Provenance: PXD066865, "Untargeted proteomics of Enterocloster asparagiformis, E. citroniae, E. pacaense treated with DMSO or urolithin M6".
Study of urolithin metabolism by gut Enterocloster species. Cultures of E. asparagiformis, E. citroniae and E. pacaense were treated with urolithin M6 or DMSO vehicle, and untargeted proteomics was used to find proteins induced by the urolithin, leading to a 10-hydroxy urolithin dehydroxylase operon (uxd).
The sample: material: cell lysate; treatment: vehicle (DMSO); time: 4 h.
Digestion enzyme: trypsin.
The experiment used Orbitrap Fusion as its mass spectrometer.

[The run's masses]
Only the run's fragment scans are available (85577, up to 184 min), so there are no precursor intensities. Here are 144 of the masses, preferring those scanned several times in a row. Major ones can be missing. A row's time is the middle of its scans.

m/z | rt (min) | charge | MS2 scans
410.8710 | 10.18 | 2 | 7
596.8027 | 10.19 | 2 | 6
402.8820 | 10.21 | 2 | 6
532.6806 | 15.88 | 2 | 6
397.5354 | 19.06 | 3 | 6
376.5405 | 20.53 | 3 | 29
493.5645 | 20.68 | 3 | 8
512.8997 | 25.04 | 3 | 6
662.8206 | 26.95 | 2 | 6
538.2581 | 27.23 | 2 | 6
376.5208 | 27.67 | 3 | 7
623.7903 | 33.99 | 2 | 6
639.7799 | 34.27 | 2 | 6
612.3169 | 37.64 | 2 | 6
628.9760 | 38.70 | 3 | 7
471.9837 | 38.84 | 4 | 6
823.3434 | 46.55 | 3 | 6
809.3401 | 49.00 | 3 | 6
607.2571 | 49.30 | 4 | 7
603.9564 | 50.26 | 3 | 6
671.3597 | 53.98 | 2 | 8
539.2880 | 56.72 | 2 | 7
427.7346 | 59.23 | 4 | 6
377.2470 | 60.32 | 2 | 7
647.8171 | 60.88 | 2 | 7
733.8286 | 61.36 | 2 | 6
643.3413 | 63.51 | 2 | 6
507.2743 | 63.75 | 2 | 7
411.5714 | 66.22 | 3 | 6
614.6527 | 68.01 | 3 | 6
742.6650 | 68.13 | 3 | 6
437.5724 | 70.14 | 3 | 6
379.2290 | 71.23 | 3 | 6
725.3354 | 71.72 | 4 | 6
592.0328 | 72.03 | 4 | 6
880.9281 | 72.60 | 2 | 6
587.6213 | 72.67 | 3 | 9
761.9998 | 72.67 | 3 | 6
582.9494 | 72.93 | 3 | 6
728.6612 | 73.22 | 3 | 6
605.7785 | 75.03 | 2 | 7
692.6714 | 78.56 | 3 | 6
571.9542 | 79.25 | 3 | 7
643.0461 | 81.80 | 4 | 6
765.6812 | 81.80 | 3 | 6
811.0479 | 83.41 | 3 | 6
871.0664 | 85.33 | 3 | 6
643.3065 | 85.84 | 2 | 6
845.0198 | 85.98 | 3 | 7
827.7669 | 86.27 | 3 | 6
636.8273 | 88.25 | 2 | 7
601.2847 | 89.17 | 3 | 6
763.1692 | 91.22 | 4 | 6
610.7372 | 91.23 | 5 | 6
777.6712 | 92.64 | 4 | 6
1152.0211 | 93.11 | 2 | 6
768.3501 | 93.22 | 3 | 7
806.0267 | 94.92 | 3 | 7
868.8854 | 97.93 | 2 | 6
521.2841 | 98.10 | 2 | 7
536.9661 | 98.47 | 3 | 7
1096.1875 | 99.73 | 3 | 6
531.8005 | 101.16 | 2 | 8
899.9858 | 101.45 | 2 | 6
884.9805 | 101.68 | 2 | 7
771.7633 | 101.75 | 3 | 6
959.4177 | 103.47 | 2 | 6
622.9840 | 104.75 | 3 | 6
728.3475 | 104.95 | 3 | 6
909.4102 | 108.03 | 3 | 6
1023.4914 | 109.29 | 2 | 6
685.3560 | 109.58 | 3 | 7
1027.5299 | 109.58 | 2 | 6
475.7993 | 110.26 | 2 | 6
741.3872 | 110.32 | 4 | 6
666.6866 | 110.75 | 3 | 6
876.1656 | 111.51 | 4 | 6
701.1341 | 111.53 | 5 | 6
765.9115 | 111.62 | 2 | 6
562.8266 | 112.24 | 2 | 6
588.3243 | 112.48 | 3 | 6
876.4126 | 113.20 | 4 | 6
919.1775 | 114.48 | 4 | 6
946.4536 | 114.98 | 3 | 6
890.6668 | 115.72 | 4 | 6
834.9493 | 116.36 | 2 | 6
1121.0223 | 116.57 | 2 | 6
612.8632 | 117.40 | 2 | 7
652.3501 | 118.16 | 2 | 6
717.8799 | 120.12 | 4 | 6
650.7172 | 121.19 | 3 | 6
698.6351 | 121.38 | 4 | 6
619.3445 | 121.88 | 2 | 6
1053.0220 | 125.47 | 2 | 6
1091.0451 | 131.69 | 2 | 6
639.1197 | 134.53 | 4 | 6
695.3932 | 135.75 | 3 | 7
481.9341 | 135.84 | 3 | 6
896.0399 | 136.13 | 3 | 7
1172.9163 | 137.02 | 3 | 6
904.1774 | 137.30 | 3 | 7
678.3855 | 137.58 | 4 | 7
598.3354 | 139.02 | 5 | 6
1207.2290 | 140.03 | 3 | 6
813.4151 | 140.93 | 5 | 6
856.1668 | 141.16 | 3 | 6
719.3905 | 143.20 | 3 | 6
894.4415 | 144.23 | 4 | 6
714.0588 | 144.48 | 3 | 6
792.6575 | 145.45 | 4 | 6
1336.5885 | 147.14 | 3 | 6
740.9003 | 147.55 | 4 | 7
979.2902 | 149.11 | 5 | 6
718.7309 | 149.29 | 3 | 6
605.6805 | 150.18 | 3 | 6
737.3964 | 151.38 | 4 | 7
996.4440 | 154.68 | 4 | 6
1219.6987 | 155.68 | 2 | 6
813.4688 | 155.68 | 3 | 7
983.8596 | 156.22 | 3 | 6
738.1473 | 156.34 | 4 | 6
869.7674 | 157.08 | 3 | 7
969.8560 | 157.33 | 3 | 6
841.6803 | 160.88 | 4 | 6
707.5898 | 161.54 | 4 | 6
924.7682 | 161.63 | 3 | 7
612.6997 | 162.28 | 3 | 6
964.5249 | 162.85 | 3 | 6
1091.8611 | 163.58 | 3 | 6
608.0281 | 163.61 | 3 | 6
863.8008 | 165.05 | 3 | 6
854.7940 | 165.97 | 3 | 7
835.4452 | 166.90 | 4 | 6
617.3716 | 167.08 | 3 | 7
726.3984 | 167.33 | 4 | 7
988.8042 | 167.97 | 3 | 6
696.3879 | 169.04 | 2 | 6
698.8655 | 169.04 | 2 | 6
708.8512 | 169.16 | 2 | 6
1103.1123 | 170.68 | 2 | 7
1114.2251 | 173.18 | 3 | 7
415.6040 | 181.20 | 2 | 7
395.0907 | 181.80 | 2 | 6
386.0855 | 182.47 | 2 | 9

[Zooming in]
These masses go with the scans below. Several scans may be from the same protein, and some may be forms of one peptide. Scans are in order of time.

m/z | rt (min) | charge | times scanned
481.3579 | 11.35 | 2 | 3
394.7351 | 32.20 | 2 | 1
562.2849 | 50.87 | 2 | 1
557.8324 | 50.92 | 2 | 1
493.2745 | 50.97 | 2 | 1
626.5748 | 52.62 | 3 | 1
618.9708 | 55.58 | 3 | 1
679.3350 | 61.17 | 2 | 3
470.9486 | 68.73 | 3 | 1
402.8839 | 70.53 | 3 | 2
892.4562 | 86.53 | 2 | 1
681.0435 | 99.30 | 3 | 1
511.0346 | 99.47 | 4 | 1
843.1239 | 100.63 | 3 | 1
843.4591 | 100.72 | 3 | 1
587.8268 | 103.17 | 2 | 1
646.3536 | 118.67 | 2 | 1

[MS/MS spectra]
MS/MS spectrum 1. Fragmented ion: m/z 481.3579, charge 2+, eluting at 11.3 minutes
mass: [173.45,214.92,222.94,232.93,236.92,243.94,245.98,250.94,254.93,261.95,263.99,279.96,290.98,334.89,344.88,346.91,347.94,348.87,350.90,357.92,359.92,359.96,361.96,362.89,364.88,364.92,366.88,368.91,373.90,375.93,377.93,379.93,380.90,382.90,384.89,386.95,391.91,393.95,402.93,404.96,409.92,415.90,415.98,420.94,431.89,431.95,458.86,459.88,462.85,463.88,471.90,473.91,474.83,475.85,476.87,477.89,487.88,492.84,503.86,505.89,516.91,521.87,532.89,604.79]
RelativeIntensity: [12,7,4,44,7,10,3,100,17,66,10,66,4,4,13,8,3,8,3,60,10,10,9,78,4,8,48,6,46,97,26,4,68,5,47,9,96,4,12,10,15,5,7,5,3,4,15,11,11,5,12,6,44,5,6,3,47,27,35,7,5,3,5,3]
Peak annotations: nothing assigned
Rank 1: none found

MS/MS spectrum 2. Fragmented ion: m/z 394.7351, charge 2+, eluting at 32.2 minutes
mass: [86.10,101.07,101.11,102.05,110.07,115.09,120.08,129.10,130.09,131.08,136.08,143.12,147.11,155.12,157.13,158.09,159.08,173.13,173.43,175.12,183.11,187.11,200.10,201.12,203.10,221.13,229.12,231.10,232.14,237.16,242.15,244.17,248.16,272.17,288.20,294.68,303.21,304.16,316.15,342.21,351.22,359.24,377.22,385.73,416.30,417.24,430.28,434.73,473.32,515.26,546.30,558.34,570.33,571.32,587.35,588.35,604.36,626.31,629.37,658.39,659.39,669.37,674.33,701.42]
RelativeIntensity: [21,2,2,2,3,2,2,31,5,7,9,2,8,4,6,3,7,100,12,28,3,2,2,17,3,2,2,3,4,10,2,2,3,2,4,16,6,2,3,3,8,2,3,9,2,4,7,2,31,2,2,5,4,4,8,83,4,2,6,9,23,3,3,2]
Peak annotations: 175.12 [y1 +R] | 303.21 [y2 +K] | 416.30 [y3 +I] | 473.32 [y4 +G] | 237.16 [y4(2+)] | 588.35 [y5 +D] | 294.68 [y5(2+)] | 701.42 [y6 +L] | 351.22 [y6(2+)] | 201.12 [b2 +SL] | 316.15 [b3 +D] | 158.09 [y1-17] | 570.33 [y5-18] | 571.32 [y5-17] | 342.21 [y6-18(2+)] | 183.11 [b2-18] | 173.13 [a2] | 385.73 [parent-18(2+)] | 229.12 [int(LD)] | 86.10 [L/I immonium] | 101.11 [K immonium]
Rank 1: SLDGIKR
Posterior probability: 0.90
Not ruled out: nothing close
Protein: NAD(P)/FAD-dependent oxidoreductase (WMQ36_23545, A0ABV1DC41, Enterocloster hominis)

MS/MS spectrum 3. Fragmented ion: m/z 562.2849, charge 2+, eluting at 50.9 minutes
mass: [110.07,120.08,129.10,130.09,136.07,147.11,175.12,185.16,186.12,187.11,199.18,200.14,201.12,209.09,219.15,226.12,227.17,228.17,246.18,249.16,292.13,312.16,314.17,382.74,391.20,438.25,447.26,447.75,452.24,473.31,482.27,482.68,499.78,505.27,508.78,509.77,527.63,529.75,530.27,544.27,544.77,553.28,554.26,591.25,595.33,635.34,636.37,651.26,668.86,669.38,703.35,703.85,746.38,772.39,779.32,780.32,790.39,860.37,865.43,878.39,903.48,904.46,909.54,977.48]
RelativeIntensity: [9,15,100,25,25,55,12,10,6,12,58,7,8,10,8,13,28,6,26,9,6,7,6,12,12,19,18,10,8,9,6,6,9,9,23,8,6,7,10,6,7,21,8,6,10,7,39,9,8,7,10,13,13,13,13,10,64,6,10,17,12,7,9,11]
Peak annotations: 147.11 [y1 +K] | 246.18 [y2 +V] | 292.13 [b2 +QY] | 779.32 [b7] | 878.39 [b8 +V] | 977.48 [b9 +V] | 129.10 [y1-18] | 130.09 [y1-17] | 228.17 [y2-18] | 860.37 [b8-18] | 553.28 [parent-18(2+)] | 136.07 [Y immonium]
Rank 1: QYGVSDEVVK
Posterior probability: 0.40
Not ruled out: nothing close
Protein: Sporulation initiation factor Spo0A C-terminal domain-containing protein (GPL26_24210, A0AA41FJL0, Enterocloster citroniae), if the peptide is right

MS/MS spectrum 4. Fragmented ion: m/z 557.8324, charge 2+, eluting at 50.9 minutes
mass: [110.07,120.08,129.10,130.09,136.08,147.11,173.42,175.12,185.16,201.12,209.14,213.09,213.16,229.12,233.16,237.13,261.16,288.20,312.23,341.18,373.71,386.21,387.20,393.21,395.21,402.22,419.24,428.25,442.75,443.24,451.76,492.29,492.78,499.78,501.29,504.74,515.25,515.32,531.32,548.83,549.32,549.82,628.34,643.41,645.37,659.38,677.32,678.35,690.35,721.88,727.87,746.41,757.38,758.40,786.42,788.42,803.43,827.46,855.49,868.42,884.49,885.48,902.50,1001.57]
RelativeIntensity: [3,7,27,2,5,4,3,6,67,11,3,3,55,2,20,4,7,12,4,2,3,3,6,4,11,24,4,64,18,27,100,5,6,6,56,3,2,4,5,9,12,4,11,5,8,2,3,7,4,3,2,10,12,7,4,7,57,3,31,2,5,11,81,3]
Peak annotations: 288.20 [y2 +RI] | 531.32 [y4 +KD] | 645.37 [y5 +N] | 746.41 [y6 +T] | 373.71 [y6(2+)] | 803.43 [y7 +G] | 402.22 [y7(2+)] | 902.50 [y8 +V] | 451.76 [y8(2+)] | 1001.57 [y9 +V] | 501.29 [y9(2+)] | 213.16 [b2 +LV] | 312.23 [b3 +V] | 827.46 [b8] | 492.29 [b9(2+) +R] | 628.34 [y5-17] | 786.42 [y7-17] | 393.21 [y7-18(2+)] | 884.49 [y8-18] | 885.48 [y8-17] | 442.75 [y8-18(2+)] | 443.24 [y8-17(2+)] | 492.78 [y9-17(2+)] | 185.16 [a2] | 548.83 [parent-18(2+)] | 549.32 [parent-17(2+)]
Rank 1: LVVGTNKDRI
Posterior probability: 0.99
Not ruled out: nothing close
Protein: NAD(P)/FAD-dependent oxidoreductase (WMQ36_23545, A0ABV1DC41, Enterocloster hominis)

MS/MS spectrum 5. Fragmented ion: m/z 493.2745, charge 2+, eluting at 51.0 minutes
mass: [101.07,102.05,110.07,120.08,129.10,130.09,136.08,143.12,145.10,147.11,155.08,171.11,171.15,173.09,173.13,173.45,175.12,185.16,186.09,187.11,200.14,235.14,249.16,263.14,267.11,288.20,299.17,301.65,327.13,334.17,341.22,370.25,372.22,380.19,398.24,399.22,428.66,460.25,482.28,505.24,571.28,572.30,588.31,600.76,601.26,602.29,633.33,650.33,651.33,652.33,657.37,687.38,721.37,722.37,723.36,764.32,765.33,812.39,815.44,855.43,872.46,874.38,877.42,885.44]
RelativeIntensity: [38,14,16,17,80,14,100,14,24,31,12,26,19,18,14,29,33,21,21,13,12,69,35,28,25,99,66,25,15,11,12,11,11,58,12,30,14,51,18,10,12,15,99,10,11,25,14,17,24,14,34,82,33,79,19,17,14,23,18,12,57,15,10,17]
Peak annotations: 175.12 [y1 +R] | 288.20 [y2 +L] | 460.25 [y4 +GD] | 588.31 [y5 +Q] | 687.38 [y6 +V] | 815.44 [y7 +Q] | 872.46 [y8 +G] | 171.11 [b2 +IG] | 299.17 [b3 +Q] | 398.24 [b4 +V] | 571.28 [y5-17] | 399.22 [y7-18(2+)] | 855.43 [y8-17] | 143.12 [a2] | 370.25 [a4] | 101.07 [Q immonium]
Rank 1: IGQVQGDLR
Posterior probability: 0.99
Not ruled out: nothing close
Protein: DNA repair protein RadA (CLOSTASPAR_06827, C0DC21, [Clostridium] asparagiforme)

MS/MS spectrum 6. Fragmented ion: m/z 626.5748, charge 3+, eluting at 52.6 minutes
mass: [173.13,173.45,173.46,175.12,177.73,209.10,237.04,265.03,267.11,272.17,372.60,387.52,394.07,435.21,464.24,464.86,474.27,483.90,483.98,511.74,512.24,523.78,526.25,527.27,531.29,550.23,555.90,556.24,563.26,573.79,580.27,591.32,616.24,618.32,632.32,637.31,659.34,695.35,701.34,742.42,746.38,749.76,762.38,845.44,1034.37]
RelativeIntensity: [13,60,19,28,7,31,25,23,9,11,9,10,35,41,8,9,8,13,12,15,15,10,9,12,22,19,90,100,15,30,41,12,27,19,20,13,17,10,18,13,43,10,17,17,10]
Peak annotations: nothing assigned
Rank 1: unassigned

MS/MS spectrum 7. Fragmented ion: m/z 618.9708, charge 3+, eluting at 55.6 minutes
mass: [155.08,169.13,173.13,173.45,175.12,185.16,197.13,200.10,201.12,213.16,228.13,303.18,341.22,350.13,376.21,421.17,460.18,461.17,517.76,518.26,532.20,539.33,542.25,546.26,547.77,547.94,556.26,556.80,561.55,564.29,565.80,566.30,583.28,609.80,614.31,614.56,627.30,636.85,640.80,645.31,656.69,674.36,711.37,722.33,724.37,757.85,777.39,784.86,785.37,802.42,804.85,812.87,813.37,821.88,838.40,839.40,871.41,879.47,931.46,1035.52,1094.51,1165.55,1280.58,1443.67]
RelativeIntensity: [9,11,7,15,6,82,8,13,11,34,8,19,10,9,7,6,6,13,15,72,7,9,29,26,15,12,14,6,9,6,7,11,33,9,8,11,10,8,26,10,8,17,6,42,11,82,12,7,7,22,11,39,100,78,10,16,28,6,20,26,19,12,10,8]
Peak annotations: 175.12 [y1 +R] | 303.18 [y2 +Q] | 546.26 [y4 +NE] | 674.36 [y5 +K] | 802.42 [y6 +Q] | 931.46 [y7 +E] | 1094.51 [y8 +Y] | 547.77 [y8(2+)] | 1165.55 [y9 +A] | 583.28 [y9(2+)] | 1280.58 [y10 +D] | 640.80 [y10(2+)] | 722.33 [y11(2+) +Y] | 757.85 [y12(2+) +A] | 821.88 [y13(2+) +Q] | 871.41 [y14(2+) +V] | 213.16 [b2 +IV] | 341.22 [b3 +Q] | 812.87 [y13-18(2+)] | 813.37 [y13-17(2+)] | 185.16 [a2] | 200.10 [int(QA)] | 228.13 [int(VQ)] | 350.13 [int(AYD)] | 421.17 [int(YEQ)]
Rank 1: IVQAYDAYEQKNEQR
Posterior probability: 0.99
Not ruled out: nothing close
Protein: PhoH-like protein (ABID13_001579, A0A3E2VFI8, Enterocloster citroniae)

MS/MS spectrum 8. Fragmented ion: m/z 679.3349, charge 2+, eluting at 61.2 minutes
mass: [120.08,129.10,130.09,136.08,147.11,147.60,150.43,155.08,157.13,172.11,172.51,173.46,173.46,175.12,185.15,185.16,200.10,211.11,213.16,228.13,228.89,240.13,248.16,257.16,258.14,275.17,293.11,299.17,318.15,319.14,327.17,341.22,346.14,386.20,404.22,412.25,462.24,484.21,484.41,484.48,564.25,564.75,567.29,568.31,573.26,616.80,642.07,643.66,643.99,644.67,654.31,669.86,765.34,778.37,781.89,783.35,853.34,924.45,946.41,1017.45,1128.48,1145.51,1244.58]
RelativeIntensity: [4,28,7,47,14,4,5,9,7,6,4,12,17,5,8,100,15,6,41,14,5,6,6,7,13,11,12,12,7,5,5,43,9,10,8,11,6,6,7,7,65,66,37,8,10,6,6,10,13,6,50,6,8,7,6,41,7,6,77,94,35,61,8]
Peak annotations: 147.11 [y1 +K] | 275.17 [y2 +Q] | 404.22 [y3 +E] | 654.31 [y5 +SY] | 783.35 [y6 +E] | 946.41 [y7 +Y] | 1017.45 [y8 +A] | 1145.51 [y9 +Q] | 573.26 [y9(2+)] | 1244.58 [y10 +V] | 213.16 [b2 +IV] | 341.22 [b3 +Q] | 412.25 [b4 +A] | 129.10 [y1-18] | 130.09 [y1-17] | 258.14 [y2-17] | 386.20 [y3-18] | 319.14 [y5-17(2+)] | 765.34 [y6-18] | 1128.48 [y9-17] | 564.25 [y9-18(2+)] | 564.75 [y9-17(2+)] | 185.16 [a2] | 172.11 [int(QA-28)] | 200.10 [int(QA)] | 228.13 [int(VQ)] | 293.11 [int(YE)] | 299.17 [int(VQA)] | 462.24 [int(VQAY)] | 136.08 [Y immonium]
Rank 1: IVQAYESYEQK
Posterior probability: 0.99
Not ruled out: nothing close
Protein: a variant or close relative of PhoH-like protein (ABID13_001579, A0A3E2VFI8, Enterocloster citroniae)

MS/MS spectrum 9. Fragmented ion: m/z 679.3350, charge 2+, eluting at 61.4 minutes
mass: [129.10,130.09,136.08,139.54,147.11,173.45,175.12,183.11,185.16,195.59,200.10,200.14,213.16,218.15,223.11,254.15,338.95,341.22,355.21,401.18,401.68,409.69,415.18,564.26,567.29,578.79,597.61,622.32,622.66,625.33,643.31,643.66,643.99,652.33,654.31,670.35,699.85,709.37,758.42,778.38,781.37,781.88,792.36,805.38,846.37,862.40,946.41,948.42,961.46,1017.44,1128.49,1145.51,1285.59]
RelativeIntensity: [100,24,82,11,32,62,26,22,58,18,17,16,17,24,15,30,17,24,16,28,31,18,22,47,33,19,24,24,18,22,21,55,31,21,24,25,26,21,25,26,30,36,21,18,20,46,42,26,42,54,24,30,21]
Same precursor as scan 8 and at about the same time. The peaks in common include that scan's b2, b3, y1, y5, y7, y8 and y9.
Peak annotations: 147.11 [y1 +K] | 654.31 [y5] | 946.41 [y7 +YE] | 1017.44 [y8 +A] | 1145.51 [y9 +Q] | 213.16 [b2 +IV] | 341.22 [b3 +Q] | 129.10 [y1-18] | 130.09 [y1-17] | 1128.49 [y9-17] | 564.26 [y9-18(2+)] | 185.16 [a2] | 136.08 [Y immonium]
Rank 1: IVQAYESYEQK
Posterior probability: 0.99
Not ruled out: nothing close
Protein: a variant or close relative of PhoH-like protein (ABID13_001579, A0A3E2VFI8, Enterocloster citroniae)

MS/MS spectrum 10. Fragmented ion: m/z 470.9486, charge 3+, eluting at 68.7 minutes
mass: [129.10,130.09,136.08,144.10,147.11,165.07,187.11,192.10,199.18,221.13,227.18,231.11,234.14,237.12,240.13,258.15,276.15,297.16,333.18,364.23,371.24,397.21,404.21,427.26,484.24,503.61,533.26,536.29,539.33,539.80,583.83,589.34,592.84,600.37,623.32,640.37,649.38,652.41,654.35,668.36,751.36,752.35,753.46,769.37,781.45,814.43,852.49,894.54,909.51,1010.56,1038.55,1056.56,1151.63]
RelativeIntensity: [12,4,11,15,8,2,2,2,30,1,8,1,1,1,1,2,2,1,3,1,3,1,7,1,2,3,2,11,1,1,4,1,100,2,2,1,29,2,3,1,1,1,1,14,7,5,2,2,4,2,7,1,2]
Peak annotations: 147.11 [y1 +K] | 276.15 [y2 +E] | 333.18 [y3 +G] | 404.21 [y4 +A] | 533.26 [y5 +E] | 814.43 [y8 +PAI] | 536.29 [y10(2+) +TR] | 592.84 [y11(2+) +L] | 649.38 [y12(2+) +I] | 227.18 [b2 +II] | 129.10 [y1-18] | 130.09 [y1-17] | 258.15 [y2-18] | 583.83 [y11-18(2+)] | 640.37 [y12-18(2+)] | 199.18 [a2] | 371.24 [int(LTR)]
Rank 1: IILTRPAIEAGEK
Posterior probability: 0.99
Not ruled out: nothing close
Protein: PhoH-like protein (ABID13_001579, A0A3E2VFI8, Enterocloster citroniae)

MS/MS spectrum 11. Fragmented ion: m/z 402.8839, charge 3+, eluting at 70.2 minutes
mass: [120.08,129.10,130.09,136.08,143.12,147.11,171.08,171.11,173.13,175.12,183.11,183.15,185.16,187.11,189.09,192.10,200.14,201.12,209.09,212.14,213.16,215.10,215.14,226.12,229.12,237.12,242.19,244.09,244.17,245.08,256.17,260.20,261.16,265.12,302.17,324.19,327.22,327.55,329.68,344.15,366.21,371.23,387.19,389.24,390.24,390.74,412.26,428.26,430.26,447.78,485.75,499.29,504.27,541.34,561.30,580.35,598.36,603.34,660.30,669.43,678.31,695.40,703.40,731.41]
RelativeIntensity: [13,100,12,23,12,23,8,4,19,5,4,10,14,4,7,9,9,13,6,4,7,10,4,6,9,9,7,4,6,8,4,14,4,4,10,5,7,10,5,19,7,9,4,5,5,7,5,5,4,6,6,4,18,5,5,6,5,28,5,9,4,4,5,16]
Peak annotations: nothing assigned
Rank 1: unidentified

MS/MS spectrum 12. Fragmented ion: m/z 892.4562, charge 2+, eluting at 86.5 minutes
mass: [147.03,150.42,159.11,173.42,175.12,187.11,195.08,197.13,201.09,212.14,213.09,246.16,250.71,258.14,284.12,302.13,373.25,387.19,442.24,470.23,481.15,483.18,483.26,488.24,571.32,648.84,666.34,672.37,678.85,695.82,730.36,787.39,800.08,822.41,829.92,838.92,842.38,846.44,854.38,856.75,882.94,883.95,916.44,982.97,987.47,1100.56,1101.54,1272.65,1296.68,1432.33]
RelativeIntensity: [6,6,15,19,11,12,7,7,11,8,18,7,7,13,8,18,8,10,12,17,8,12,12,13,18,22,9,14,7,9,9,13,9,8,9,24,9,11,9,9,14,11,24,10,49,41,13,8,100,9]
Peak annotations: 175.12 [y1 +R] | 246.16 [y2 +A] | 571.32 [y5 +PVE] | 672.37 [y6 +T] | 787.39 [y7 +D] | 916.44 [y8 +E] | 987.47 [y9 +A] | 1100.56 [y10 +L] | 1296.68 [y12 +PV] | 648.84 [y12(2+)] | 187.11 [b2 +SV] | 258.14 [b3 +A] | 387.19 [b4 +E] | 470.23 [b5-18] | 666.34 [b7-18] | 159.11 [a2] | 883.95 [parent-17(2+)] | 197.13 [int(PV)] | 201.09 [int(AE)] | 284.12 [int(AET-18)] | 302.13 [int(AET)]
Rank 1: SVAETPVLAEDTPVEAR
Posterior probability: 0.99
Not ruled out: nothing close
Protein: asparagine synthase (glutamine-hydrolyzing) (asnB, A0AA41FCL2, Enterocloster citroniae)

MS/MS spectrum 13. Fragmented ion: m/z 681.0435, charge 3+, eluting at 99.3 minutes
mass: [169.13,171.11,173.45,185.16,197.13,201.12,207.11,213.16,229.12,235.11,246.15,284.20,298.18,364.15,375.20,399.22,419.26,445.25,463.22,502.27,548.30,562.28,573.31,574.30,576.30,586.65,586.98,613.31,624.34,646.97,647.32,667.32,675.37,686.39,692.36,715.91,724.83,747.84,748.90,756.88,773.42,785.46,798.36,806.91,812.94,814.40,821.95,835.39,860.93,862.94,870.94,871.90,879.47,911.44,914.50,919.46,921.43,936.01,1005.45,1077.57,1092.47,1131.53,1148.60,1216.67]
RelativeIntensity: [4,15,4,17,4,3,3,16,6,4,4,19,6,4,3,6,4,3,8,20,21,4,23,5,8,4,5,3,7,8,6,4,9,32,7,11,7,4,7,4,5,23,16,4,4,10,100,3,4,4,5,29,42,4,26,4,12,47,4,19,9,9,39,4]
Peak annotations: 1216.67 [y10] | 715.91 [y12(2+) +TL] | 773.42 [y13(2+) +D] | 821.95 [y14(2+) +P] | 879.47 [y15(2+) +D] | 586.65 [y15(3+)] | 936.01 [y16(2+) +L] | 624.34 [y16(3+)] | 171.11 [b2 +GI] | 284.20 [b3 +L] | 399.22 [b4 +D] | 812.94 [y14-18(2+)] | 675.37 [parent-17(3+)] | 586.98 [y15(3+) iso1]
Rank 1: GILDPDTLTKEERAELIK
Posterior probability: 0.90
Not ruled out: nothing close
Protein: NAD(P)/FAD-dependent oxidoreductase (WMQ36_23545, A0ABV1DC41, Enterocloster hominis)
Probably co-isolated: IVAYEVIAGNVGR (2+), giving 213.16 [b2] | 502.27 [y5] | 573.31 [y6] | 576.30 [b5] | 686.39 [y7] | 785.46 [y8] | 914.50 [y9] | 1077.57 [y10] | 1148.60 [y11]

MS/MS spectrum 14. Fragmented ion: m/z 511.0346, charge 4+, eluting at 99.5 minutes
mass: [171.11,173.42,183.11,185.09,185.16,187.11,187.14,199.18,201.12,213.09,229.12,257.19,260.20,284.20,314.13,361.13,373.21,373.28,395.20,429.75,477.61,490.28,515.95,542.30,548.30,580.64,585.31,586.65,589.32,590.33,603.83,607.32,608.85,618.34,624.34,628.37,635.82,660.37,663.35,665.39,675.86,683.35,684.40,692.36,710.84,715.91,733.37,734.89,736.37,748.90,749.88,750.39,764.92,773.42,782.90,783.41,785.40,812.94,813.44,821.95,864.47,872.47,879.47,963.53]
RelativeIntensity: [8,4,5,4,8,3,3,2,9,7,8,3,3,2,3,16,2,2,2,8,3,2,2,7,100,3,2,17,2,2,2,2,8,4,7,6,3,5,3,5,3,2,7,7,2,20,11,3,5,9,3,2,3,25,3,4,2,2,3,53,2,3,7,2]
The same neutral mass as scan 13, in a different charge state and at about the same time. Shared peaks include scan 13's b2, b3, y12(2+), y13(2+), y14(2+), y15(2+), y15(3+) and y16(3+).
Peak annotations: 260.20 [y2 +IK] | 373.28 [y3 +L] | 187.14 [y3(2+)] | 429.75 [y7(2+)] | 608.85 [y10(2+) +TKE] | 665.39 [y11(2+) +L] | 715.91 [y12(2+) +T] | 477.61 [y12(3+)] | 773.42 [y13(2+) +D] | 515.95 [y13(3+)] | 821.95 [y14(2+) +P] | 548.30 [y14(3+)] | 879.47 [y15(2+) +D] | 586.65 [y15(3+)] | 624.34 [y16(3+) +L] | 171.11 [b2 +GI] | 284.20 [b3 +L] | 764.92 [y13-17(2+)] | 812.94 [y14-18(2+)] | 813.44 [y14-17(2+)] | 185.09 [int(DP-28)] | 201.12 [int(LD-28)] | 213.09 [int(DP)] | 229.12 [int(LD)] | 314.13 [int(PDT)]
Rank 1: GILDPDTLTKEERAELIK
Posterior probability: 0.99
Not ruled out: nothing close
Protein: NAD(P)/FAD-dependent oxidoreductase (WMQ36_23545, A0ABV1DC41, Enterocloster hominis)

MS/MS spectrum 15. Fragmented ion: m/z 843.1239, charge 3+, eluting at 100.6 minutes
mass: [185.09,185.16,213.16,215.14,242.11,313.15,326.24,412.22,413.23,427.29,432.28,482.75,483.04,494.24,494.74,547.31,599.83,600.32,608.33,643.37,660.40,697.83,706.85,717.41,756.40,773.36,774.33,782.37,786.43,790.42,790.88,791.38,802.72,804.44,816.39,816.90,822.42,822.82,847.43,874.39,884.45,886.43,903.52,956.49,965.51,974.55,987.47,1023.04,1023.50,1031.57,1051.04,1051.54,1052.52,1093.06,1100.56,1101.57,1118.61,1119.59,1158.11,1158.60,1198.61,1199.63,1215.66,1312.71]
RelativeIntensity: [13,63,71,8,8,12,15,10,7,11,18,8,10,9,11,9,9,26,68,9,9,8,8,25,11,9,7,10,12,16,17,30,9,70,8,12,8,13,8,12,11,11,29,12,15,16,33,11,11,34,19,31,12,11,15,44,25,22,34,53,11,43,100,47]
Peak annotations: 432.28 [y4] | 547.31 [y5 +D] | 660.40 [y6 +L] | 717.41 [y7 +G] | 804.44 [y8 +S] | 903.52 [y9 +V] | 974.55 [y10 +A] | 1031.57 [y11 +G] | 1118.61 [y12 +S] | 1215.66 [y13 +P] | 608.33 [y13(2+)] | 786.43 [y16(2+) +KDL] | 1051.04 [y21(2+)] | 1101.57 [y22(2+) +T] | 1158.11 [y23(2+) +I] | 213.16 [b2 +VI] | 326.24 [b3 +I] | 427.29 [b4 +T] | 1199.63 [b11] | 600.32 [b11(2+)] | 1312.71 [b12 +L] | 643.37 [y6-17] | 1093.06 [y22-17(2+)] | 185.16 [a2] | 185.09 [int(PS)] | 215.14 [int(IT)] | 242.11 [int(PSG)] | 313.15 [int(PSGA)] | 412.22 [int(PSGAV)] | 1051.54 [y21(2+) iso1] | 1158.60 [y23(2+) iso1]
Rank 1: VIITGDQTQKDLPSGAVSGLDTALK
Posterior probability: 0.99
Not ruled out: nothing close
Protein: a variant or close relative of PhoH-like protein (ABID13_001579, A0A3E2VFI8, Enterocloster citroniae)

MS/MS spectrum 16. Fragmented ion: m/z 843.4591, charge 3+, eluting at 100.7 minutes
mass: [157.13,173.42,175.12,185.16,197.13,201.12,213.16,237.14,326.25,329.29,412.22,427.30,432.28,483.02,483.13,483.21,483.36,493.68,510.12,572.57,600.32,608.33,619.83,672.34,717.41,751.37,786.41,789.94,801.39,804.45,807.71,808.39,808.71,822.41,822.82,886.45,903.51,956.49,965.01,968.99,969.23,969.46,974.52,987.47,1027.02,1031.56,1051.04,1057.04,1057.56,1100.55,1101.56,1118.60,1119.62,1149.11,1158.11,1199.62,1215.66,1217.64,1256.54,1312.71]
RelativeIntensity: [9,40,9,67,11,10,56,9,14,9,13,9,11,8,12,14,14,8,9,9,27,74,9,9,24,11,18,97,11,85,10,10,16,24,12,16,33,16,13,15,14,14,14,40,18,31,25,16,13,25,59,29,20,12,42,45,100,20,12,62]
Peak annotations: 432.28 [y4] | 717.41 [y7 +GLD] | 804.45 [y8 +S] | 903.51 [y9 +V] | 1031.56 [y11 +GA] | 1118.60 [y12 +S] | 1215.66 [y13 +P] | 608.33 [y13(2+)] | 965.01 [y19(2+)] | 1051.04 [y21(2+) +GD] | 1101.56 [y22(2+) +T] | 1158.11 [y23(2+) +I] | 213.16 [b2 +VI] | 326.25 [b3 +I] | 427.30 [b4 +T] | 956.49 [b9] | 1199.62 [b11 +KD] | 600.32 [b11(2+)] | 1312.71 [b12 +L] | 1149.11 [y23-18(2+)] | 185.16 [a2] | 412.22 [int(PSGAV)]
Rank 1: VIITGDQTQKDLPSGAVSGLDTALK as its M+1 isotope
Posterior probability: 0.99
Not ruled out: nothing close
Protein: a variant or close relative of PhoH-like protein (ABID13_001579, A0A3E2VFI8, Enterocloster citroniae)

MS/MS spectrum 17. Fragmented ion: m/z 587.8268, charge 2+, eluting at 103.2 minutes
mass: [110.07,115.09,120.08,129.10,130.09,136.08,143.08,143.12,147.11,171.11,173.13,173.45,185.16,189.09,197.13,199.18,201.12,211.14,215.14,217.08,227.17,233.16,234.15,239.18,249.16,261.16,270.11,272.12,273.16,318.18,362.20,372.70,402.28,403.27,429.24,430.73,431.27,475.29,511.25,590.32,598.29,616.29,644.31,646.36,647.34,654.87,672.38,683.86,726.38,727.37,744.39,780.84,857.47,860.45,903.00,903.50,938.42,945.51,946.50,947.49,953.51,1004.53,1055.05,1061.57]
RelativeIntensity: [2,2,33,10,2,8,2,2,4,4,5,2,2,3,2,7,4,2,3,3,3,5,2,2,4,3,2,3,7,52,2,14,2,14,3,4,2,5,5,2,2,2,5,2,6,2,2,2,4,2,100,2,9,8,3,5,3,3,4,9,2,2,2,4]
Peak annotations: 147.11 [y1 +K] | 234.15 [y2 +S] | 362.20 [y3 +Q] | 475.29 [y4 +L] | 590.32 [y5 +D] | 647.34 [y6 +G] | 744.39 [y7 +P] | 372.70 [y7(2+)] | 857.47 [y8 +L] | 429.24 [y8(2+)] | 1004.53 [y9 +F] | 1061.57 [y10 +G] | 171.11 [b2 +LG] | 318.18 [b3 +F] | 431.27 [b4 +L] | 129.10 [y1-18] | 130.09 [y1-17] | 726.38 [y7-18] | 727.37 [y7-17] | 143.12 [a2] | 403.27 [a4] | 211.14 [int(LP)] | 233.16 [int(FL-28)] | 261.16 [int(FL)] | 270.11 [int(PGD)] | 511.25 [int(PGDLQ)] | 598.29 [int(PGDLQS)] | 120.08 [F immonium]
Rank 1: LGFLPGDLQSK
Posterior probability: 0.99
Not ruled out: nothing close
Protein: PhoH-like protein (ABID13_001579, A0A3E2VFI8, Enterocloster citroniae)

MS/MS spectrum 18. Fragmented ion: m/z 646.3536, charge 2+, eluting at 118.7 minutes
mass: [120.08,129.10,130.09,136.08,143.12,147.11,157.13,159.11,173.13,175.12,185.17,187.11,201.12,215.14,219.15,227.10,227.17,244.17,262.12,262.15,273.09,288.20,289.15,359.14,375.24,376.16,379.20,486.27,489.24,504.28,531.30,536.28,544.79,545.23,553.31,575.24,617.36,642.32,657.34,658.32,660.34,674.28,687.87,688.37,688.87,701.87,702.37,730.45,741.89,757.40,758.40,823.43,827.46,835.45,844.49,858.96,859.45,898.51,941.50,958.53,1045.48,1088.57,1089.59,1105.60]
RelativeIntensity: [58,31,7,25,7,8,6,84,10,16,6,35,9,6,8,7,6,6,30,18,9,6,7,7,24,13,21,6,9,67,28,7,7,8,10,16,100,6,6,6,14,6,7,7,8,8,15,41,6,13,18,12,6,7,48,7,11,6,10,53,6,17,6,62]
Peak annotations: 175.12 [y1 +R] | 262.15 [y2 +S] | 375.24 [y3 +L] | 504.28 [y4 +E] | 617.36 [y5 +I] | 730.45 [y6 +L] | 844.49 [y7 +N] | 958.53 [y8 +N] | 1105.60 [y9 +F] | 553.31 [y9(2+)] | 187.11 [b2 +SV] | 486.27 [y4-18] | 827.46 [y7-17] | 941.50 [y8-17] | 1088.57 [y9-17] | 544.79 [y9-17(2+)] | 545.23 [b5-17] | 657.34 [b6-18] | 658.32 [b6-17] | 159.11 [a2] | 173.13 [int(LS-28)] | 201.12 [int(LS)] | 227.17 [int(LI)] | 262.12 [int(FN)] | 376.16 [int(FNN)] | 489.24 [int(FNNL)] | 120.08 [F immonium]
Rank 1: SVFNNLIELSR
Posterior probability: 0.99
Not ruled out: nothing close
Protein: PhoH-like protein (ABID13_001579, A0A3E2VFI8, Enterocloster citroniae)

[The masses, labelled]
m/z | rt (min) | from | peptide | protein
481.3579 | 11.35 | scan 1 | no label | -
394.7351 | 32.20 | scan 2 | SLDGIKR | NAD(P)/FAD-dependent oxidoreductase (A0ABV1DC41)
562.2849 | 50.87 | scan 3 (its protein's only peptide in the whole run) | QYGVSDEVVK (only a guess) | Sporulation initiation factor Spo0A C-terminal domain-containing protein (A0AA41FJL0), if the peptide is right (rests on one peptide)
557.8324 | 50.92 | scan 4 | LVVGTNKDRI | NAD(P)/FAD-dependent oxidoreductase (A0ABV1DC41)
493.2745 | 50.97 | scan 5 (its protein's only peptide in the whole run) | IGQVQGDLR | DNA repair protein RadA (C0DC21) (rests on one peptide)
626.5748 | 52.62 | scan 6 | no label | -
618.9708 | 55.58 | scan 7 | IVQAYDAYEQKNEQR | PhoH-like protein (A0A3E2VFI8)
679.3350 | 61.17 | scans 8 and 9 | IVQAYESYEQK | a variant or close relative of PhoH-like protein (A0A3E2VFI8)
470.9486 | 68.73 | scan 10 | IILTRPAIEAGEK | PhoH-like protein (A0A3E2VFI8)
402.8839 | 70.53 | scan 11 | no label | -
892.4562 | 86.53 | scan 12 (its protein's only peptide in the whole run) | SVAETPVLAEDTPVEAR | asnB (rests on one peptide)
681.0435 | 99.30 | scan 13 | GILDPDTLTKEERAELIK | NAD(P)/FAD-dependent oxidoreductase (A0ABV1DC41)
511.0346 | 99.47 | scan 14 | GILDPDTLTKEERAELIK | NAD(P)/FAD-dependent oxidoreductase (A0ABV1DC41)
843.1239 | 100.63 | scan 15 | VIITGDQTQKDLPSGAVSGLDTALK | a variant or close relative of PhoH-like protein (A0A3E2VFI8)
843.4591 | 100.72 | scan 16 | VIITGDQTQKDLPSGAVSGLDTALK as its M+1 isotope | a variant or close relative of PhoH-like protein (A0A3E2VFI8)
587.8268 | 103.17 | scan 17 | LGFLPGDLQSK | PhoH-like protein (A0A3E2VFI8)
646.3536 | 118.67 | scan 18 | SVFNNLIELSR | PhoH-like protein (A0A3E2VFI8)

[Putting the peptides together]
- Scans 2, 4, 13 and 14: 3 peptides of NAD(P)/FAD-dependent oxidoreductase (WMQ36_23545, A0ABV1DC41, Enterocloster hominis). These scans cover residues 373-390, 422-428 and 470-479 of its 479 residues.
- Scans 7, 8, 9, 10, 15, 16, 17 and 18: 6 peptides of PhoH-like protein (ABID13_001579, A0A3E2VFI8, Enterocloster citroniae) or of its close relatives.